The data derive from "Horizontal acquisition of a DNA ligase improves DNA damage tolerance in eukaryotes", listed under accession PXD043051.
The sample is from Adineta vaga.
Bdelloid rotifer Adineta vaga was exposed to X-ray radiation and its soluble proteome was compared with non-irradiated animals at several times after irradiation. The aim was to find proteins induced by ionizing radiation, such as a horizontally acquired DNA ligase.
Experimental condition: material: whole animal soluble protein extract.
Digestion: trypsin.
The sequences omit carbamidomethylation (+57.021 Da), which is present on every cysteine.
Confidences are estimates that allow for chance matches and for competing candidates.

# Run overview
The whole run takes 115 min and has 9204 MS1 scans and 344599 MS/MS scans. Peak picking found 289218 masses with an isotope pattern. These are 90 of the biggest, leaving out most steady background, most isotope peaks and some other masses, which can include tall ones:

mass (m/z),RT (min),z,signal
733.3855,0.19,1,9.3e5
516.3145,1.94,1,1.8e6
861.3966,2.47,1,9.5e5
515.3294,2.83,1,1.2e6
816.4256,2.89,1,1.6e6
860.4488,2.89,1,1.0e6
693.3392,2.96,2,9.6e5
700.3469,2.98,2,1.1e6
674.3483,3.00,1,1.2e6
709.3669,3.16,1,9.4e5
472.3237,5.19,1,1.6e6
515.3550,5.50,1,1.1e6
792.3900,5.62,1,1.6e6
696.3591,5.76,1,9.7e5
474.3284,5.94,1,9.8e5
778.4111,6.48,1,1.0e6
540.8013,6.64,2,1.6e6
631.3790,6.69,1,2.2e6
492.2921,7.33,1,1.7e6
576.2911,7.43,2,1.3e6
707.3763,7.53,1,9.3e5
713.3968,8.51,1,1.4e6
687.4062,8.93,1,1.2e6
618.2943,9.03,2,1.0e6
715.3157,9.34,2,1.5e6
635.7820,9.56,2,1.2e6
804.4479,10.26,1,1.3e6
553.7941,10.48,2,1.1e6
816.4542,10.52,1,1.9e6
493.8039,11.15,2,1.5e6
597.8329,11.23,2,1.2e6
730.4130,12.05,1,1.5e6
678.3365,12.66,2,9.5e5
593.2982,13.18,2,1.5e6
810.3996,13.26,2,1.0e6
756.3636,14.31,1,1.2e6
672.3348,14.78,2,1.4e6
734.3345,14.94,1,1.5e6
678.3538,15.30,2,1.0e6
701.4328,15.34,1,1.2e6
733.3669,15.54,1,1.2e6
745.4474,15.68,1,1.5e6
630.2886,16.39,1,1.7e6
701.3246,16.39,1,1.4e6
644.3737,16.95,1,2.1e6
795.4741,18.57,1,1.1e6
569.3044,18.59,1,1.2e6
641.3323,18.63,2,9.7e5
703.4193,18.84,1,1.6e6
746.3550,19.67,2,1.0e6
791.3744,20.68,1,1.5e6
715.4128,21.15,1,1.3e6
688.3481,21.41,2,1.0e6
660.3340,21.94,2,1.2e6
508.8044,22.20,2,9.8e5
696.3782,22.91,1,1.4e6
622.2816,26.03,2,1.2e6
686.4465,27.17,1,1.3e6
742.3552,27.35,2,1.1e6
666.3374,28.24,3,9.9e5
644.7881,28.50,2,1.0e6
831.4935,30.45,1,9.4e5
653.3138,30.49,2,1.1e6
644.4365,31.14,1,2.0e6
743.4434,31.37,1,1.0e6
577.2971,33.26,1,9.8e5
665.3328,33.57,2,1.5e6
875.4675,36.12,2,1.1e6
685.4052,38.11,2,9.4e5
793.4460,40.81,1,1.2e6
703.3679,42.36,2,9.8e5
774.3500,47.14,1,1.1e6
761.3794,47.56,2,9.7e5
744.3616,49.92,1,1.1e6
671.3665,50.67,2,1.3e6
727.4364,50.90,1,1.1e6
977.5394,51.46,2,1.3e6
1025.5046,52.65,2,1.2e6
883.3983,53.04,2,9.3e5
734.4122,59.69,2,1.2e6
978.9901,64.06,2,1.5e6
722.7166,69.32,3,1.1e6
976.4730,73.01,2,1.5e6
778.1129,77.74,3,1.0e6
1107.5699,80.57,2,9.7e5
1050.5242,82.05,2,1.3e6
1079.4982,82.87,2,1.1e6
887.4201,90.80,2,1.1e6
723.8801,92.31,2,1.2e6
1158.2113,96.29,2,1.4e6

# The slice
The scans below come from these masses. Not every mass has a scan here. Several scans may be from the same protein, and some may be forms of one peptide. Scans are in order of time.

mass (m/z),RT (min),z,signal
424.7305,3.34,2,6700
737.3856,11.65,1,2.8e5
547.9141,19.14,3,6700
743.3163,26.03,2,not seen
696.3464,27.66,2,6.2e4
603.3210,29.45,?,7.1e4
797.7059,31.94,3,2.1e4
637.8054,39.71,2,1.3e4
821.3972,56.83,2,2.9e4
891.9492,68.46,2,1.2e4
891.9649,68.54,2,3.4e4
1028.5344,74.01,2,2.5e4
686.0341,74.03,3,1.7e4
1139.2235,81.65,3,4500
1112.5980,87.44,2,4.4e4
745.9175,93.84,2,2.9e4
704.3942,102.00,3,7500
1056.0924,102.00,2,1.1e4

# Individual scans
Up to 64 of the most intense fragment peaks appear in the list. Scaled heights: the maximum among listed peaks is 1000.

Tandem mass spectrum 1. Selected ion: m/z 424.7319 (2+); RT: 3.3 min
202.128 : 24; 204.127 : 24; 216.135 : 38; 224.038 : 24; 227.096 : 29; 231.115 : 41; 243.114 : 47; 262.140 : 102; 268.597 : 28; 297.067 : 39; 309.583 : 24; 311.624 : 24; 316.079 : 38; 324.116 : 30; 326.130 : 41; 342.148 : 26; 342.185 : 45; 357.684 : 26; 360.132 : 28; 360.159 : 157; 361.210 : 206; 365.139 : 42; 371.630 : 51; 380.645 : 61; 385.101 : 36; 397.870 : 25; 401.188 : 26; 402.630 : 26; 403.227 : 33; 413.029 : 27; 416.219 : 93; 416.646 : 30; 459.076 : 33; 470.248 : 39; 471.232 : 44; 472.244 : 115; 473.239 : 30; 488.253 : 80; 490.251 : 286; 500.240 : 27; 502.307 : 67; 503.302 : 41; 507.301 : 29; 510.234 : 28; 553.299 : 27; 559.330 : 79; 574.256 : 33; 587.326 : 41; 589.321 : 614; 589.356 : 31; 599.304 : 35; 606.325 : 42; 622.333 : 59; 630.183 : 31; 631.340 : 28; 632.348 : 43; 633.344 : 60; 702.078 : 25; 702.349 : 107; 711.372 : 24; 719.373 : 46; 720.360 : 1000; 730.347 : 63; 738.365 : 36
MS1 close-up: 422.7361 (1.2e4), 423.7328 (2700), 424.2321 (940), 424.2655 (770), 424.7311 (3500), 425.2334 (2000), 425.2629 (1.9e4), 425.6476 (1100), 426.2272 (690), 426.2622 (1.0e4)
Fragment ions: 262.140 -> y2 +DK; 361.210 -> y3 +V; 490.251 -> y4 +E; 589.321 -> y5 +V; 720.360 -> y6 +M; 488.253 -> b4; 587.326 -> b5 +V; 702.349 -> b6 +D; 472.244 -> y4-H2O; 243.114 -> b2-NH3; 342.185 -> b3-NH3; 470.248 -> b4-H2O; 471.232 -> b4-NH3; 559.330 -> a5; 416.219 -> precursor-NH3(2+); 231.115 -> internal MV; 342.148 -> internal MVE-H2O; 360.159 -> internal MVE
Possible peptides: {"KMVEVDK": "99%"}

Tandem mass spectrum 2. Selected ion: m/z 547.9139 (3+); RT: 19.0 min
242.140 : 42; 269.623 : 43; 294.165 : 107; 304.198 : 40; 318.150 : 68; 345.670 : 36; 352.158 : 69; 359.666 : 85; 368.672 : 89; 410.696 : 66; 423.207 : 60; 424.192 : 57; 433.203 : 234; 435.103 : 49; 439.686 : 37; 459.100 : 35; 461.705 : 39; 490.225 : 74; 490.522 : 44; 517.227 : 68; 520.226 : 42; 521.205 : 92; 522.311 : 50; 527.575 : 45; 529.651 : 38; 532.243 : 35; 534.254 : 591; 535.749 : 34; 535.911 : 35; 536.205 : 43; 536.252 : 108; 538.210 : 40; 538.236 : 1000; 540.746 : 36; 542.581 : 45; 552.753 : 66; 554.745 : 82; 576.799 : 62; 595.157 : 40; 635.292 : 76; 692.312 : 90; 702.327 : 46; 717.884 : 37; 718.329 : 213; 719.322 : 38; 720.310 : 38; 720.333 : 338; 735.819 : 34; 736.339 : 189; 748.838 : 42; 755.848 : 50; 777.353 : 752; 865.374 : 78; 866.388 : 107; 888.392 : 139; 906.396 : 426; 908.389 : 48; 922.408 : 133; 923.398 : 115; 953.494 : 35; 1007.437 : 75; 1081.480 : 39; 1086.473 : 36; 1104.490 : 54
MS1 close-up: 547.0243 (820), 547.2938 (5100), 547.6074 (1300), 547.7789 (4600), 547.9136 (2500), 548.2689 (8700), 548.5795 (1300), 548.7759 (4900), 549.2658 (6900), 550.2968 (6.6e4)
Fragment ions: 433.203 -> y3 +EER; 534.254 -> y4 +T; 720.333 -> y5 +W; 777.353 -> y6 +G; 906.396 -> y7 +E; 1007.437 -> y8 +T; 1104.490 -> y9 +P; 552.753 -> y9(2+); 294.165 -> b2 +RH; 423.207 -> b3 +E; 538.236 -> b4 +D; 269.623 -> b4(2+); 635.292 -> b5 +P; 318.150 -> b5(2+); 736.339 -> b6 +T; 368.672 -> b6(2+); 865.374 -> b7 +E; 922.408 -> b8 +G; 461.705 -> b8(2+); 554.745 -> b9(2+) +W; 517.227 -> y4-NH3; 702.327 -> y5-H2O; 352.158 -> y5-NH3(2+); 888.392 -> y7-H2O; 1086.473 -> y9-H2O; 520.226 -> b4-H2O; 521.205 -> b4-NH3; 718.329 -> b6-H2O; 719.322 -> b6-NH3; 359.666 -> b6-H2O(2+); 424.192 -> b7-H2O(2+)
Possible peptides: {"RHEDPTEGWTEER": "99%"}

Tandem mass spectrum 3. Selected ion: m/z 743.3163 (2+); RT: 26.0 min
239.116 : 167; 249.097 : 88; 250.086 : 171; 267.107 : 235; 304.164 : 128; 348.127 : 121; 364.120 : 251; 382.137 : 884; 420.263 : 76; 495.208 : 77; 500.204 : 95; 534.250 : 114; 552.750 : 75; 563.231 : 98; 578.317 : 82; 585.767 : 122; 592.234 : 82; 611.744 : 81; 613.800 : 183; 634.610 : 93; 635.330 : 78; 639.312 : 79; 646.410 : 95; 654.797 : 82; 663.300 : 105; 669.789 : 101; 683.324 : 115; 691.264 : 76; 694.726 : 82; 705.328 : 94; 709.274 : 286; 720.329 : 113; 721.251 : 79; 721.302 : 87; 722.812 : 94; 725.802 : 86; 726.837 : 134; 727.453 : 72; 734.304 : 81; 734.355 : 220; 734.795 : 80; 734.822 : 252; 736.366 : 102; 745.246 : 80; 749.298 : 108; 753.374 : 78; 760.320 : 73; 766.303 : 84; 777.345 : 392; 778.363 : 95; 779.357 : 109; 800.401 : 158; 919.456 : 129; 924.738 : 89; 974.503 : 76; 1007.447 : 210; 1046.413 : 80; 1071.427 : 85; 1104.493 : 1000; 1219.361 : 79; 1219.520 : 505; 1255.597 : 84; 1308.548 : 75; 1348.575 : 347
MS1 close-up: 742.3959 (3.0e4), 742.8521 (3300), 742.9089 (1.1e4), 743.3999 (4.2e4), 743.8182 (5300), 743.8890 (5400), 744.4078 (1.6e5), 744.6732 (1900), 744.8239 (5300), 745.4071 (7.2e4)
Relative to scan 2, this peptide measures about 156.10 Da lighter. Recurring here: scan 2's y4, y5, y6, y8, y9 and y9(2+). Shifted by that mass: scan 2's b3 to 267.107 (b2 here), b4 to 382.137 (b3 here), b7 to 709.274 (b6 here), b8 to 766.303 (b7 here).
Fragment ions: 304.164 -> y2 +ER; 534.250 -> y4 +TE; 720.329 -> y5 +W; 777.345 -> y6 +G; 1007.447 -> y8 +TE; 1104.493 -> y9 +P; 552.750 -> y9(2+); 1219.520 -> y10 +D; 1348.575 -> y11 +E; 267.107 -> b2 +HE; 382.137 -> b3 +D; 709.274 -> b6 +PTE; 766.303 -> b7 +G; 760.320 -> y6-NH3; 249.097 -> b2-H2O; 364.120 -> b3-H2O; 691.264 -> b6-H2O; 239.116 -> a2; 734.304 -> precursor-H2O(2+); 734.795 -> precursor-NH3(2+)
Possible peptides: {"HEDPTEGWTEER": "99%"}

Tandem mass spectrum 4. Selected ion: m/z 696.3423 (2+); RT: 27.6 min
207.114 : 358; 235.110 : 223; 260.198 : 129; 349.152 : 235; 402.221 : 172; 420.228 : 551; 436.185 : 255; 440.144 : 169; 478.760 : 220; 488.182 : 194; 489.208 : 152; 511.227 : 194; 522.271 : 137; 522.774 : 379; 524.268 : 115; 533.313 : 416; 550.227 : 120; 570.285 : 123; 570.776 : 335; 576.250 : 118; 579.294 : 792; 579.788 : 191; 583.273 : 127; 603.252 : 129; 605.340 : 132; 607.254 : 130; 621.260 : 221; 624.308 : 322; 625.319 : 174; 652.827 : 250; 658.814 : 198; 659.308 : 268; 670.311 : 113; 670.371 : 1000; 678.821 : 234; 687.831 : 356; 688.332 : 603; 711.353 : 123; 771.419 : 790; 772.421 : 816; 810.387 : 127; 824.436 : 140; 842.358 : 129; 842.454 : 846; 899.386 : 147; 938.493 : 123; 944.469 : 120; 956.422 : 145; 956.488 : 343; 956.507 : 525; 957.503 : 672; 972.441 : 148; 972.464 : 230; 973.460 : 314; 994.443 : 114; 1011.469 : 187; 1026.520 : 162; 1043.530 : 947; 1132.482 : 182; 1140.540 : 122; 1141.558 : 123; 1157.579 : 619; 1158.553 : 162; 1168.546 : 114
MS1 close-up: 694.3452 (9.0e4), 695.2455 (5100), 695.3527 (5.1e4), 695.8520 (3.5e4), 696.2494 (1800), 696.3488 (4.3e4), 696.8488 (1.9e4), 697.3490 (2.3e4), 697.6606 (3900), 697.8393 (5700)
Fragment ions: 260.198 -> y2 +LK; 420.228 -> y3 +C; 533.313 -> y4 +L; 670.371 -> y5 +H; 771.419 -> y6 +T; 842.454 -> y7 +A; 956.507 -> y8 +N; 478.760 -> y8(2+); 1043.530 -> y9 +S; 522.271 -> y9(2+); 1157.579 -> y10 +N; 579.294 -> y10(2+); 652.827 -> y11(2+) +F; 235.110 -> b2 +SF; 349.152 -> b3 +N; 436.185 -> b4 +S; 550.227 -> b5 +N; 621.260 -> b6 +A; 972.464 -> b9 +THL; 1132.482 -> b10 +C; 402.221 -> y3-H2O; 824.436 -> y7-H2O; 938.493 -> y8-H2O; 1026.520 -> y9-NH3; 1140.540 -> y10-NH3; 570.285 -> y10-H2O(2+); 570.776 -> y10-NH3(2+); 603.252 -> b6-H2O; 842.358 -> b8-NH3; 207.114 -> a2; 687.831 -> precursor-NH3(2+); 524.268 -> internal HLCL
Possible peptides: {"SFNSNATHLCLK": "99%"}

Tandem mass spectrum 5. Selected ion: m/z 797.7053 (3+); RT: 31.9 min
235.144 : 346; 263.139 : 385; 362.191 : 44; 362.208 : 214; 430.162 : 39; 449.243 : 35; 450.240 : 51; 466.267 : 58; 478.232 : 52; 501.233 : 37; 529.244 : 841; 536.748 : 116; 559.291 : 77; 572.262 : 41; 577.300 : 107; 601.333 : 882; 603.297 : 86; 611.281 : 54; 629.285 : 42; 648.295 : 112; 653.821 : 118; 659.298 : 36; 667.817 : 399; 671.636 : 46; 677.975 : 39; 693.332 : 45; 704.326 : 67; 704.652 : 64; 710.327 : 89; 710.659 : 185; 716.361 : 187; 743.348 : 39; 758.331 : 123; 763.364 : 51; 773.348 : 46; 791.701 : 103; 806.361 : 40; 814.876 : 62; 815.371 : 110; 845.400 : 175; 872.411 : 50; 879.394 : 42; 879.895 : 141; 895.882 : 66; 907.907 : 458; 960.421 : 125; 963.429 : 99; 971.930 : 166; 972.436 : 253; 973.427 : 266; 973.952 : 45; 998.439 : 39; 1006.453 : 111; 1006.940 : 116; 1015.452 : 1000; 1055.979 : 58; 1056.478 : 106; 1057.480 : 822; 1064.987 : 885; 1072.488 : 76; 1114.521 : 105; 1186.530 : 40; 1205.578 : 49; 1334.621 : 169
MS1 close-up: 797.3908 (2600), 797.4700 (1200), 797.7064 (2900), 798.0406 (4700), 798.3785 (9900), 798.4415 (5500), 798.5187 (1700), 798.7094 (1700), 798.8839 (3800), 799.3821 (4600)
Fragment ions: 601.333 -> y5; 716.361 -> y6 +D; 845.400 -> y7 +E; 960.421 -> y8 +D; 1057.480 -> y9 +P; 529.244 -> y9(2+); 1186.530 -> y10 +E; 629.285 -> y11(2+) +A; 693.332 -> y12(2+) +K; 814.876 -> y14(2+) +QD; 879.394 -> y15(2+) +E; 907.907 -> y16(2+) +G; 971.930 -> y17(2+) +Q; 1015.452 -> y18(2+) +S; 1064.987 -> y19(2+) +V; 710.327 -> y19(3+); 1114.521 -> y20(2+) +V; 743.348 -> y20(3+); 263.139 -> b2 +YV; 362.208 -> b3 +V; 449.243 -> b4 +S; 577.300 -> b5 +Q; 763.364 -> b7 +GE; 1006.453 -> b9 +QD; 1205.578 -> b11 +KA; 603.297 -> b11(2+); 1334.621 -> b12 +E; 667.817 -> b12(2+); 895.882 -> b16(2+); 806.361 -> y14-NH3(2+); 963.429 -> y17-NH3(2+); 1006.940 -> y18-NH3(2+); 1055.979 -> y19-H2O(2+); 1056.478 -> y19-NH3(2+); 559.291 -> b5-H2O; 659.298 -> b12-NH3(2+); 235.144 -> a2; 791.701 -> precursor-H2O(3+); 501.233 -> internal EQDK; 710.659 -> y19(3+) 13C; 815.371 -> y14(2+) 13C; 972.436 -> y17(2+) 13C
Possible peptides: {"YVVSQGEQDKAEPDEDPEVTR": "99%"}

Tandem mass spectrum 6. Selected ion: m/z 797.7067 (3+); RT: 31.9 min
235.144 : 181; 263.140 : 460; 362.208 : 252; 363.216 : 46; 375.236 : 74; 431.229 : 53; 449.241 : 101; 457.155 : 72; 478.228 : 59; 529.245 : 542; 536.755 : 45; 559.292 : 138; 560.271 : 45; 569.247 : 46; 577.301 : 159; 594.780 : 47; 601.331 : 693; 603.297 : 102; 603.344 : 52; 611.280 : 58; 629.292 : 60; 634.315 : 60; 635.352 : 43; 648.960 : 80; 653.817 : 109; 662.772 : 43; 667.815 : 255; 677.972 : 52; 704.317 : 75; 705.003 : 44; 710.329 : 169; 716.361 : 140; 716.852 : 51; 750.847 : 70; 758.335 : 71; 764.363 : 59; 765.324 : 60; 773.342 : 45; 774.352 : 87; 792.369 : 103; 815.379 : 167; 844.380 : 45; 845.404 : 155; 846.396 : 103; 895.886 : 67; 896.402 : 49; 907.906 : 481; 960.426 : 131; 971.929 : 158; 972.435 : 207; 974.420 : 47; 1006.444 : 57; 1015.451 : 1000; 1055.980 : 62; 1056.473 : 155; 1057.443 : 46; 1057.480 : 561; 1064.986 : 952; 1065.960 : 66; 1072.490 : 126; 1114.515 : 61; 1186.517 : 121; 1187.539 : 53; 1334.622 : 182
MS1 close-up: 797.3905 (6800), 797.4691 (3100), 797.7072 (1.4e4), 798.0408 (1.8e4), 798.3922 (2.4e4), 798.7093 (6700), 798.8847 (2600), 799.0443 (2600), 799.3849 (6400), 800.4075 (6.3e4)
The same precursor as scan 5 and at about the same time. The peaks in common include that scan's y10, y11(2+), y16(2+), y17(2+), y18(2+), y19(2+), y19(3+) and y20(2+).
Fragment ions: 375.236 -> y3 +VTR; 601.331 -> y5 +PE; 716.361 -> y6 +D; 845.404 -> y7 +E; 960.426 -> y8 +D; 1057.480 -> y9 +P; 529.245 -> y9(2+); 1186.517 -> y10 +E; 629.292 -> y11(2+) +A; 750.847 -> y13(2+) +DK; 907.906 -> y16(2+) +GEQ; 971.929 -> y17(2+) +Q; 1015.451 -> y18(2+) +S; 1064.986 -> y19(2+) +V; 710.329 -> y19(3+); 1114.515 -> y20(2+) +V; 263.140 -> b2 +YV; 362.208 -> b3 +V; 449.241 -> b4 +S; 577.301 -> b5 +Q; 634.315 -> b6 +G; 1006.444 -> b9 +EQD; 603.297 -> b11(2+) +KA; 1334.622 -> b12 +E; 667.815 -> b12(2+); 895.886 -> b16(2+); 1055.980 -> y19-H2O(2+); 1056.473 -> y19-NH3(2+); 431.229 -> b4-H2O; 559.292 -> b5-H2O; 560.271 -> b5-NH3; 594.780 -> b11-NH3(2+); 235.144 -> a2; 457.155 -> internal PDED; 972.435 -> y17(2+) 13C
Possible peptides: {"YVVSQGEQDKAEPDEDPEVTR": "99%"}

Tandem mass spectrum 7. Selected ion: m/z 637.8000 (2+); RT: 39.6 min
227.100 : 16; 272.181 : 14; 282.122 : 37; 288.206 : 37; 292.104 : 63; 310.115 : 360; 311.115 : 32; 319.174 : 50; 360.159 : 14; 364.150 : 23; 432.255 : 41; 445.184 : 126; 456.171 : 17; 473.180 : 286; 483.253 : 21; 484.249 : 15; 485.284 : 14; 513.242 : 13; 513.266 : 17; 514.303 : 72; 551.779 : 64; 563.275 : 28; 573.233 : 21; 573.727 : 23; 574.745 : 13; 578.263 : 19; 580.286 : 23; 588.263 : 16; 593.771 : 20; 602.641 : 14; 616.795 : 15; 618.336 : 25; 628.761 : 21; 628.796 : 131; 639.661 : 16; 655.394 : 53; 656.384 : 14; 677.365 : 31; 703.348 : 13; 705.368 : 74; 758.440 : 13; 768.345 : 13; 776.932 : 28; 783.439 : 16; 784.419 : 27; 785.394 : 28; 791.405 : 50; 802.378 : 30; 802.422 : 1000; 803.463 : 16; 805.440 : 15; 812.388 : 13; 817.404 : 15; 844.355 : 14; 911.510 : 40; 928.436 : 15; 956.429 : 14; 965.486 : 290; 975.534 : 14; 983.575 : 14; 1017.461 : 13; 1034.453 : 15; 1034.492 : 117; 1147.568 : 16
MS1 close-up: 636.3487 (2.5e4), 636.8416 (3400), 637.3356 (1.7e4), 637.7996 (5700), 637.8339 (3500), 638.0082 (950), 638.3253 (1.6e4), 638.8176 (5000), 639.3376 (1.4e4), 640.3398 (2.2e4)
Fragment ions: no assignments
Possible peptides: unknown

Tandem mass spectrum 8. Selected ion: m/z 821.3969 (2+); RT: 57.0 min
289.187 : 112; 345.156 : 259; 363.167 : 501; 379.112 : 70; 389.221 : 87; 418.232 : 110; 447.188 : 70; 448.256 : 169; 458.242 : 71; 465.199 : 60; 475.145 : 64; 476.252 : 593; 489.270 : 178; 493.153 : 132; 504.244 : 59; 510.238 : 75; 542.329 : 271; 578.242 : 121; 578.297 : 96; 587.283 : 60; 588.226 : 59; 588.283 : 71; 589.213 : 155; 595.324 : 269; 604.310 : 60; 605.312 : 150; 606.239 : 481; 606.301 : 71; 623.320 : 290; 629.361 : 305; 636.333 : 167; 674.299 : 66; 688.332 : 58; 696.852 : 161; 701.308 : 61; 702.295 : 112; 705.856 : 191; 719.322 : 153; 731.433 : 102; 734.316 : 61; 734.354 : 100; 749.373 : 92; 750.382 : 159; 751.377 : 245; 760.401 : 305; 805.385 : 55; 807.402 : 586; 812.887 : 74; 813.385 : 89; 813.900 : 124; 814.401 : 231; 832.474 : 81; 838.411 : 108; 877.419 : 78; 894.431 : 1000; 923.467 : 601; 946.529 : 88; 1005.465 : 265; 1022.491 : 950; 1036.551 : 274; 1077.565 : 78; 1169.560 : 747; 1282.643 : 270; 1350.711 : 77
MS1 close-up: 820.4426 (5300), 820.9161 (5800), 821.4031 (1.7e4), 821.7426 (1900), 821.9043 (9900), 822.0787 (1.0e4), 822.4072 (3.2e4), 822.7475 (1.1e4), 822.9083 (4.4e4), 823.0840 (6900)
Fragment ions: 542.329 -> y5; 629.361 -> y6 +S; 760.401 -> y7 +M; 923.467 -> y8 +Y; 1036.551 -> y9 +I; 1350.711 -> y12 +SNL; 379.112 -> b3 +CMS; 493.153 -> b4 +N; 606.239 -> b5 +L; 719.322 -> b6 +I; 475.145 -> b4-H2O; 588.226 -> b5-H2O; 589.213 -> b5-NH3; 701.308 -> b6-H2O; 702.295 -> b6-NH3; 578.242 -> a5; 812.887 -> precursor-NH3(2+); 813.385 -> precursor-NH3(2+) 13C
Possible peptides: {"CMSNLIYMSPAVQK": "99%"}

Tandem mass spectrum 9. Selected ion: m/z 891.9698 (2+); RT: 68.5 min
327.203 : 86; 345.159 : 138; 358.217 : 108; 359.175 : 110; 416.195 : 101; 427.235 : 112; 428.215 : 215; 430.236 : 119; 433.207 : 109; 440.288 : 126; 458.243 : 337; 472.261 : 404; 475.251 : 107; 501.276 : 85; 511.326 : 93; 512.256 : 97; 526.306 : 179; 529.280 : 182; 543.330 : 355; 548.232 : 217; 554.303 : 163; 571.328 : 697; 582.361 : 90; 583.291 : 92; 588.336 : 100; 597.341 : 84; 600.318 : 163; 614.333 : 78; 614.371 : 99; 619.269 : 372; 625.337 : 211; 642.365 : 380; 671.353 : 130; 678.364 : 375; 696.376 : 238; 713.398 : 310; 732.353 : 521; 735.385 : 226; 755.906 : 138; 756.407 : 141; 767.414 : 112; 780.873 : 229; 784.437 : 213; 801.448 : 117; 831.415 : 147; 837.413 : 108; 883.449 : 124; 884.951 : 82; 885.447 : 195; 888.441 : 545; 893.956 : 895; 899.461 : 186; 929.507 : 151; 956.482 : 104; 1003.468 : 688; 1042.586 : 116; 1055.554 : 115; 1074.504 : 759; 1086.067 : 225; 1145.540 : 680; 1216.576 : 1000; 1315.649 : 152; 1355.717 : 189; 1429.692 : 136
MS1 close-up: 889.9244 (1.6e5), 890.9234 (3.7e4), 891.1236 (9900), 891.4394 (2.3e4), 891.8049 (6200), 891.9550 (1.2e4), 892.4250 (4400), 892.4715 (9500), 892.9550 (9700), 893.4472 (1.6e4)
Fragment ions: 475.251 -> y4; 588.336 -> y5 +I; 801.448 -> y7 +NV; 929.507 -> y8 +Q; 1355.717 -> y12; 678.364 -> y12(2+); 735.385 -> y13(2+) +N; 428.215 -> b4; 883.449 -> precursor-NH3(2+)
Possible peptides: {"VDVNP[+15.9949]VDVQNVIEAQK": "35%", "none of these": "65%"}

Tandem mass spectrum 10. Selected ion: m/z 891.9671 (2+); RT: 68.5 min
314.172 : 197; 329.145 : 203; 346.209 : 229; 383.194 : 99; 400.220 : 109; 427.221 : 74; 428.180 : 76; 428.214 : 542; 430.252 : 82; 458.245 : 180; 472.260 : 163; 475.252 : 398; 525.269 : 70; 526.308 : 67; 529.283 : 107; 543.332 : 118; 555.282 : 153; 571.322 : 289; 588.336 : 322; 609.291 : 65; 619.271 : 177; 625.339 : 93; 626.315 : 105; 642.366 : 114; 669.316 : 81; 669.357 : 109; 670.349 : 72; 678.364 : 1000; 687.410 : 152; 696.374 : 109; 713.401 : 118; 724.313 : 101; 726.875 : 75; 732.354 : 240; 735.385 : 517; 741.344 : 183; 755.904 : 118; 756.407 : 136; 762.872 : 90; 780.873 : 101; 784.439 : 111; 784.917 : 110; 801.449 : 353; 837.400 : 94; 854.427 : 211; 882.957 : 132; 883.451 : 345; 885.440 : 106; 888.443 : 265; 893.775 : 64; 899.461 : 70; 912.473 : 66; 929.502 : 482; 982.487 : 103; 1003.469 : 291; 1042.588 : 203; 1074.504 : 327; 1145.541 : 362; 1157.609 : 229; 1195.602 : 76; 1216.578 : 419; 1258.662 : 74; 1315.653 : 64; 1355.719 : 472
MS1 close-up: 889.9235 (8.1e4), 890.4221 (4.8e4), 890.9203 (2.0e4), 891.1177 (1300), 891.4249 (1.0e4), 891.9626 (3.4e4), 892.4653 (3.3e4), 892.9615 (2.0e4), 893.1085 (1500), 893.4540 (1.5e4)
Fragment ions: no assignments
Possible peptides: unassigned

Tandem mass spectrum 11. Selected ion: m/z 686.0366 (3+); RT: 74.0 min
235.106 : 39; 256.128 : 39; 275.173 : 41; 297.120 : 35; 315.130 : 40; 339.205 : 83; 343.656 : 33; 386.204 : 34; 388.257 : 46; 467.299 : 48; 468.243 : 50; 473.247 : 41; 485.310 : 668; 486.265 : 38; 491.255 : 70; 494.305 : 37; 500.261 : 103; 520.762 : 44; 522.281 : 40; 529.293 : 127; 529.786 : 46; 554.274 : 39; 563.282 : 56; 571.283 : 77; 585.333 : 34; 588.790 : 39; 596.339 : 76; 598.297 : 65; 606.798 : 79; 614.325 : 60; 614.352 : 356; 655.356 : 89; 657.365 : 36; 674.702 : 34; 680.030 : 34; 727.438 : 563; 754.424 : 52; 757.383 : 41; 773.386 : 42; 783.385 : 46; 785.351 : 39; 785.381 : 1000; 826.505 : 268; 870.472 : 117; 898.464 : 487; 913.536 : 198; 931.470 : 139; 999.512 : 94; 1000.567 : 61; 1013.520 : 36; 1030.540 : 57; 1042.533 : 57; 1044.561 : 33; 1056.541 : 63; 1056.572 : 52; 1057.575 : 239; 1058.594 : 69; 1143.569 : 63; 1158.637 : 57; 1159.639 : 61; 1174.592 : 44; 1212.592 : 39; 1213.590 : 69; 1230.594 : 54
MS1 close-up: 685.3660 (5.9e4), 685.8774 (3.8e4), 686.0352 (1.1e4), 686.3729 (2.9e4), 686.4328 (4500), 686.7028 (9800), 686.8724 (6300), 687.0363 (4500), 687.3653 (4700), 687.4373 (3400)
Fragment ions: no assignments
Possible peptides: no peptide assigned

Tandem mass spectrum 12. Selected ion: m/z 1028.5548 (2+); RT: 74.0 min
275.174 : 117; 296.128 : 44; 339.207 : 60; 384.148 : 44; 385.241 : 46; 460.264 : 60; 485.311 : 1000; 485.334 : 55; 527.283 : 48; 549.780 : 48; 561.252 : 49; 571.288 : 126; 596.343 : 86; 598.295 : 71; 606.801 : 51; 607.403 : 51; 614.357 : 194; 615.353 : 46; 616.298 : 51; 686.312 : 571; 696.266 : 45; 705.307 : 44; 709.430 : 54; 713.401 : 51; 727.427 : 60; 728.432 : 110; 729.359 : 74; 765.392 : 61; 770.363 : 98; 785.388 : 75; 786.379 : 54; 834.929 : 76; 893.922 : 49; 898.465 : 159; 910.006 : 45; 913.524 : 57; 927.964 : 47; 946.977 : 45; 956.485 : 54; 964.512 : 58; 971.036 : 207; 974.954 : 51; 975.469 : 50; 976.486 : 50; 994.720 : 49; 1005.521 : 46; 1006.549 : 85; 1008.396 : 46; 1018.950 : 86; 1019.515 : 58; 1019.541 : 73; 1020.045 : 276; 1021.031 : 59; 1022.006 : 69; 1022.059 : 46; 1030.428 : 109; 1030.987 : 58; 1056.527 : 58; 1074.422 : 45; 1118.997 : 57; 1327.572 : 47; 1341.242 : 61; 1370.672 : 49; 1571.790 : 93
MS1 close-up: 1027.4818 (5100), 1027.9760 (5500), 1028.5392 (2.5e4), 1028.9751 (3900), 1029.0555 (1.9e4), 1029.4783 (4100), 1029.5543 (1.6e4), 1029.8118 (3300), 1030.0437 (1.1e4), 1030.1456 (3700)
Fragment ions: no assignments
Possible peptides: unknown

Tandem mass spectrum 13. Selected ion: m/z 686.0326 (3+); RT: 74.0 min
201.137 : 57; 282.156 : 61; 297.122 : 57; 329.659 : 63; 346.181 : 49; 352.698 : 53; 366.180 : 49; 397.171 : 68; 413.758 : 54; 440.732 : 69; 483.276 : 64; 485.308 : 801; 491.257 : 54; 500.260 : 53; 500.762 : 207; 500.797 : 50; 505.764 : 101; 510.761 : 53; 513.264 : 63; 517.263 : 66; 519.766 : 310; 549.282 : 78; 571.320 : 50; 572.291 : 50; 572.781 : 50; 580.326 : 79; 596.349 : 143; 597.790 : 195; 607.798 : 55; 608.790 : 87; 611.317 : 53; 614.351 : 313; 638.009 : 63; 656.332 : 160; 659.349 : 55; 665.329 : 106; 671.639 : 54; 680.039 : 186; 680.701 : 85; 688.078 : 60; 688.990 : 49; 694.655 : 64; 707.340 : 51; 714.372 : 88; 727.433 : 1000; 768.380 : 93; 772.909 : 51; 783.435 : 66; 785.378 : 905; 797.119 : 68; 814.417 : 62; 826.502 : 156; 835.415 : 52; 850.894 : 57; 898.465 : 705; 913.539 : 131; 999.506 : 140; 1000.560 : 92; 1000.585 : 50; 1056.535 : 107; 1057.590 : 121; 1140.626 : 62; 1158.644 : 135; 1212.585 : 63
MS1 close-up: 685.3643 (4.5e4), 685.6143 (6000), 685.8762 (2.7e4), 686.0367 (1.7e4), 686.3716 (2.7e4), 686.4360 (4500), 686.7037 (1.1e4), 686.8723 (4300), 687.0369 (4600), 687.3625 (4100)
Fragment ions: no assignments
Possible peptides: not identified

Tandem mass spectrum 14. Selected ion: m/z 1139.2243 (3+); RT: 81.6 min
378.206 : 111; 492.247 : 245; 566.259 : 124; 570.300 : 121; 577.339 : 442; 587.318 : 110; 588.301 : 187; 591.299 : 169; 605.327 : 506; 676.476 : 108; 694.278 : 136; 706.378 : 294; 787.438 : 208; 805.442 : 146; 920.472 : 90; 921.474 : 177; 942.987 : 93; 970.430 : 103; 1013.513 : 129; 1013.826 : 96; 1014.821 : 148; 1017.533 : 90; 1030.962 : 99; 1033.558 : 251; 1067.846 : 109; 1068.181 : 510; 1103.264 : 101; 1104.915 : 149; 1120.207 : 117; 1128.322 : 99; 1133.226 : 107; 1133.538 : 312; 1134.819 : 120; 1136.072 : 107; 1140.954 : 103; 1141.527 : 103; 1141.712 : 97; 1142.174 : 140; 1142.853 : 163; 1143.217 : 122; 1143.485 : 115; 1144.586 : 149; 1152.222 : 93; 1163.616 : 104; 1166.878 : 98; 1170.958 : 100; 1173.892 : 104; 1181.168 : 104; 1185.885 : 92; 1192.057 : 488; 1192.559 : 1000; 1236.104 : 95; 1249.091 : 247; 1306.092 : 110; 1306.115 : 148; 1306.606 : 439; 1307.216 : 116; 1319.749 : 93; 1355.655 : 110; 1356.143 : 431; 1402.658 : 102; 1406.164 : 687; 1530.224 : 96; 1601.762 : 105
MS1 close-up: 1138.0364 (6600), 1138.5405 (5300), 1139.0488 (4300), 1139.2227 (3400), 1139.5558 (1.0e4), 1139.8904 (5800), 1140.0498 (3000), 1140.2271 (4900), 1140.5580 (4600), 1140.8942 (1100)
Fragment ions: 1192.057 -> y20(2+); 1306.115 -> y22(2+) +DL; 1355.655 -> y23(2+) +V; 1406.164 -> y24(2+) +T; 1067.846 -> y27(3+) +YNL; 378.206 -> b3 +TLY; 492.247 -> b4 +N; 605.327 -> b5 +L; 706.378 -> b6 +T; 805.442 -> b7 +V; 920.472 -> b8 +D; 1033.558 -> b9 +L; 970.430 -> y16-H2O(2+); 587.318 -> b5-H2O; 588.301 -> b5-NH3; 787.438 -> b7-H2O; 577.339 -> a5; 1133.226 -> precursor-H2O(3+); 1133.538 -> precursor-NH3(3+); 1192.559 -> y20(2+) 13C; 1306.606 -> y22(2+) 13C
Possible peptides: {"TLYNLTVDLPNLTHSYAIQEEEEEGHLMR": "90%"}

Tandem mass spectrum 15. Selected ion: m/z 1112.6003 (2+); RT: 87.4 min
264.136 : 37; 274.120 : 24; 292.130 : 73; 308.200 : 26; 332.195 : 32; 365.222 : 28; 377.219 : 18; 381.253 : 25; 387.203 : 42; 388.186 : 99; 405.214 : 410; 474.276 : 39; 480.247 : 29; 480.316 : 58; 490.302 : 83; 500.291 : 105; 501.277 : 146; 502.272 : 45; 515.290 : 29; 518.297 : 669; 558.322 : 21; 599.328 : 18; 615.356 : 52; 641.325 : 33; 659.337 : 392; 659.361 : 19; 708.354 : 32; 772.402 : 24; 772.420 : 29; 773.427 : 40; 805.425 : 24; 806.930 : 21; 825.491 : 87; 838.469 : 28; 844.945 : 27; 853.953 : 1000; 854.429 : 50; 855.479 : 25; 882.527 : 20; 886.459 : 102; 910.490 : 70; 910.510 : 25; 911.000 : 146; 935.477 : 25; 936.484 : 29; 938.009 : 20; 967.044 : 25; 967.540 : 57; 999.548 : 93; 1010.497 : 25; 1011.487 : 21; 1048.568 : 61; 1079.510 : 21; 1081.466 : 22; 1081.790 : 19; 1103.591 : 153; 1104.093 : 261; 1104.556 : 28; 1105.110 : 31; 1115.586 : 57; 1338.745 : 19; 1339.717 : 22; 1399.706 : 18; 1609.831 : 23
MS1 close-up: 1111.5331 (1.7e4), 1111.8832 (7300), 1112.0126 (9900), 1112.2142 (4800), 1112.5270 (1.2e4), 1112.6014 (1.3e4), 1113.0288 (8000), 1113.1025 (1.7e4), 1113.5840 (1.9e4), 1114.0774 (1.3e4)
Fragment ions: no assignments
Possible peptides: none found

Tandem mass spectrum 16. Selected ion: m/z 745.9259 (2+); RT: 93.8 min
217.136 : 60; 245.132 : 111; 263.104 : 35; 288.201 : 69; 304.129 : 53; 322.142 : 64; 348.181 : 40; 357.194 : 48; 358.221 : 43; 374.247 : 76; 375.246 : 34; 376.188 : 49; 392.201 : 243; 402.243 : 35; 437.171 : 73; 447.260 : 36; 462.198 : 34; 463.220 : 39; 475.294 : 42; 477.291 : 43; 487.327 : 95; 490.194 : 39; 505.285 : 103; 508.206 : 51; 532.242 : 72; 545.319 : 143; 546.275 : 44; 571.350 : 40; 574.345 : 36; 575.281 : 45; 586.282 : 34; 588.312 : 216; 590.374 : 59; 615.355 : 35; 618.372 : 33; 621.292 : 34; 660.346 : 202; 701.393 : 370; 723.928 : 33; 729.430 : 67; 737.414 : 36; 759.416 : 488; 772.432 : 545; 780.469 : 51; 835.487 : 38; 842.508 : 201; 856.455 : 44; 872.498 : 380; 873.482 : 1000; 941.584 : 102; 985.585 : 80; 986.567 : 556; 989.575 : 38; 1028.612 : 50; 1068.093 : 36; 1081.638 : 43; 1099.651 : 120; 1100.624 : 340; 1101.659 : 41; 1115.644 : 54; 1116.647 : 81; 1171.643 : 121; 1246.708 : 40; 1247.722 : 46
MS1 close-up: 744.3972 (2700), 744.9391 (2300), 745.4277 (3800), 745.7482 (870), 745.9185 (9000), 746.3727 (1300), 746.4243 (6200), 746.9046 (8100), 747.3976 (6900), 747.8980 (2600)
Fragment ions: 288.201 -> y2 +IR; 588.312 -> y5 +NAD; 701.393 -> y6 +L; 772.432 -> y7 +A; 873.482 -> y8 +T; 986.567 -> y9 +L; 1099.651 -> y10 +L; 1246.708 -> y11 +F; 245.132 -> b2 +ML; 392.201 -> b3 +F; 505.285 -> b4 +L; 618.372 -> b5 +L; 856.455 -> y8-NH3; 1081.638 -> y10-H2O; 615.355 -> y11-NH3(2+); 217.136 -> a2; 477.291 -> a4; 590.374 -> a5; 737.414 -> precursor-NH3(2+); 374.247 -> internal LFL; 475.294 -> internal FLLT; 487.327 -> internal LFLL
Possible peptides: {"MLFLLTALNADIR": "99%"}

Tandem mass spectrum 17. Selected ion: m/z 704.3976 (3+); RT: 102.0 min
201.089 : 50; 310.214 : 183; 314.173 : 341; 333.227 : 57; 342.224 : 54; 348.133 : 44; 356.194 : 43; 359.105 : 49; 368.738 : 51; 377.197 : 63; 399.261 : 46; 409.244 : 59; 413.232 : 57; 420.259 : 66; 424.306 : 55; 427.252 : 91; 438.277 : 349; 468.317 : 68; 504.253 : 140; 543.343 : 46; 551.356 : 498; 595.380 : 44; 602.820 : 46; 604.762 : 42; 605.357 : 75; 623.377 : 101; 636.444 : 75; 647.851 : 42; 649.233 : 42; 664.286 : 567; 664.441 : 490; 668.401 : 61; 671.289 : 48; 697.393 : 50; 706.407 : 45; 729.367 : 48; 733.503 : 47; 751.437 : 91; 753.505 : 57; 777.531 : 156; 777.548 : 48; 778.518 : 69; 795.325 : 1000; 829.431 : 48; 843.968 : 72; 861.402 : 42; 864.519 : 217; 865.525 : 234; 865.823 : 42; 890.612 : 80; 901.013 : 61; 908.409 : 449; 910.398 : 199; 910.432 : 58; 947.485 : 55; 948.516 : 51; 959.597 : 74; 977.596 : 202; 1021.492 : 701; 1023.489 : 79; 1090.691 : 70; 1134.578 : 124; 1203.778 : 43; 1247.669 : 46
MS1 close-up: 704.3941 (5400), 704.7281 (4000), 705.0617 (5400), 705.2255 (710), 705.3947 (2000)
Fragment ions: 504.253 -> y4; 664.286 -> y5 +C; 795.325 -> y6 +M; 908.409 -> y7 +L; 1021.492 -> y8 +I; 1134.578 -> y9 +L; 1247.669 -> y10 +L; 201.089 -> b2 +EA; 314.173 -> b3 +L; 427.252 -> b4 +L; 623.377 -> b6 +PV; 864.519 -> b8 +LQ; 977.596 -> b9 +L; 1090.691 -> b10 +L; 1203.778 -> b11 +I; 409.244 -> b4-H2O; 959.597 -> b9-H2O; 399.261 -> a4; 595.380 -> a6; 310.214 -> internal LPV; 468.317 -> internal LQLL; 551.356 -> internal PVLQL; 664.441 -> internal PVLQLL; 865.525 -> b8 13C
Possible peptides: {"EALLPVLQLLILMCQSNR": "99%"}

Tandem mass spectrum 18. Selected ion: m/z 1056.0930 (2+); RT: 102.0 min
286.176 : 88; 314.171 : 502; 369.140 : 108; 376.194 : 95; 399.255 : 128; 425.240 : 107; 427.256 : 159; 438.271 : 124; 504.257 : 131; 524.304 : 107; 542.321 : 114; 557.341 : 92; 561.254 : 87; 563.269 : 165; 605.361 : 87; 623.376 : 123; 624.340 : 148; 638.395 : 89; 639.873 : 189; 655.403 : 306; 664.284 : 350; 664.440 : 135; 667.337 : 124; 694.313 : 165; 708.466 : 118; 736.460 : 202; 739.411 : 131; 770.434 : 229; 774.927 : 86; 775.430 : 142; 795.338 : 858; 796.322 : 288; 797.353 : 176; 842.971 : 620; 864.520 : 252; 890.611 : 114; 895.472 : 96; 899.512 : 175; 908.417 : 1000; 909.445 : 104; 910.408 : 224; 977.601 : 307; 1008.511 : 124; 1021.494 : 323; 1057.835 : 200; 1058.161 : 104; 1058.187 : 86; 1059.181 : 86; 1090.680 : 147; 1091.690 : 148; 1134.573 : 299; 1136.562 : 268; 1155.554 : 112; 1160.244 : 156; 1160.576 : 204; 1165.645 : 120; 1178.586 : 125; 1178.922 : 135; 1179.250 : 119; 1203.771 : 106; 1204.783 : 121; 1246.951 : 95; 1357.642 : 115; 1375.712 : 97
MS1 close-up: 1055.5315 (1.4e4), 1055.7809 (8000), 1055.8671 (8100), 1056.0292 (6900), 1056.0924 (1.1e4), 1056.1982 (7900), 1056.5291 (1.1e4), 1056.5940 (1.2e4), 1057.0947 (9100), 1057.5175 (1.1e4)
Same neutral mass as scan 17, in a different charge state and at about the same time. Recurring here: that scan's b10, b11, y4, y5, y6, y7, y8 and y9.
Fragment ions: 376.194 -> y3 +SNR; 504.257 -> y4 +Q; 664.284 -> y5 +C; 795.338 -> y6 +M; 908.417 -> y7 +L; 1021.494 -> y8 +I; 1134.573 -> y9 +L; 624.340 -> y10(2+) +L; 1375.712 -> y11 +Q; 842.971 -> y14(2+) +PVL; 899.512 -> y15(2+) +L; 314.171 -> b3 +EAL; 427.256 -> b4 +L; 524.304 -> b5 +P; 623.376 -> b6 +V; 736.460 -> b7 +L; 864.520 -> b8 +Q; 977.601 -> b9 +L; 1090.680 -> b10 +L; 1203.771 -> b11 +I; 605.361 -> b6-H2O; 286.176 -> a3; 708.466 -> a7; 438.271 -> internal PVLQ; 664.440 -> internal PVLQLL; 1091.690 -> b10 13C; 1204.783 -> b11 13C
Possible peptides: {"EALLPVLQLLILMCQSNR": "98%"}

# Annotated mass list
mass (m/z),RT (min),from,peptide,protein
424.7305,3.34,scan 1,KMVEVDK,Synembryn-A (A0A815AAI8)
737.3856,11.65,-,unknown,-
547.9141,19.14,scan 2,RHEDPTEGWTEER,Synembryn-A (A0A815AAI8)
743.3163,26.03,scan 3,HEDPTEGWTEER,Synembryn-A (A0A815AAI8)
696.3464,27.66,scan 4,SFNSNATHLCLK,Synembryn-A (A0A815AAI8)
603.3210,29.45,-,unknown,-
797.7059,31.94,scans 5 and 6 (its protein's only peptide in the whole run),YVVSQGEQDKAEPDEDPEVTR,Guanine nucleotide-binding protein G(s) subunit alpha (A0A819S6K7) (rests on one peptide)
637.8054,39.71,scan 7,unknown,-
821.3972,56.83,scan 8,CMSNLIYMSPAVQK,Synembryn-A (A0A815AAI8)
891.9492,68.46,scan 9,VDVNP[+15.9949]VDVQNVIEAQK (only a guess),"Synembryn-A (A0A815AAI8), if the peptide is right"
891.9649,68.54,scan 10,unknown,-
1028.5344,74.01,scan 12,unknown,-
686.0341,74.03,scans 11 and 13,unknown,-
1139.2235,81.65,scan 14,TLYNLTVDLPNLTHSYAIQEEEEEGHLMR,Synembryn-A (A0A815AAI8)
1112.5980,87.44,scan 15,unknown,-
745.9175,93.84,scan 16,MLFLLTALNADIR,Synembryn-A (A0A815AAI8)
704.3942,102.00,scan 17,EALLPVLQLLILMCQSNR,Synembryn-A (A0A815AAI8)
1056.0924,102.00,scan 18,EALLPVLQLLILMCQSNR,Synembryn-A (A0A815AAI8)

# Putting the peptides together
- Scans 1, 2, 3, 4, 8, 14, 16, 17 and 18: 8 peptides of Synembryn-A (XAT740_LOCUS26556, A0A815AAI8, Adineta ricciae). These scans cover residues 57-68, 119-132, 166-178, 229-257, 343-360 and 484-503 of its 571 residues. Scan 9 may belong here too.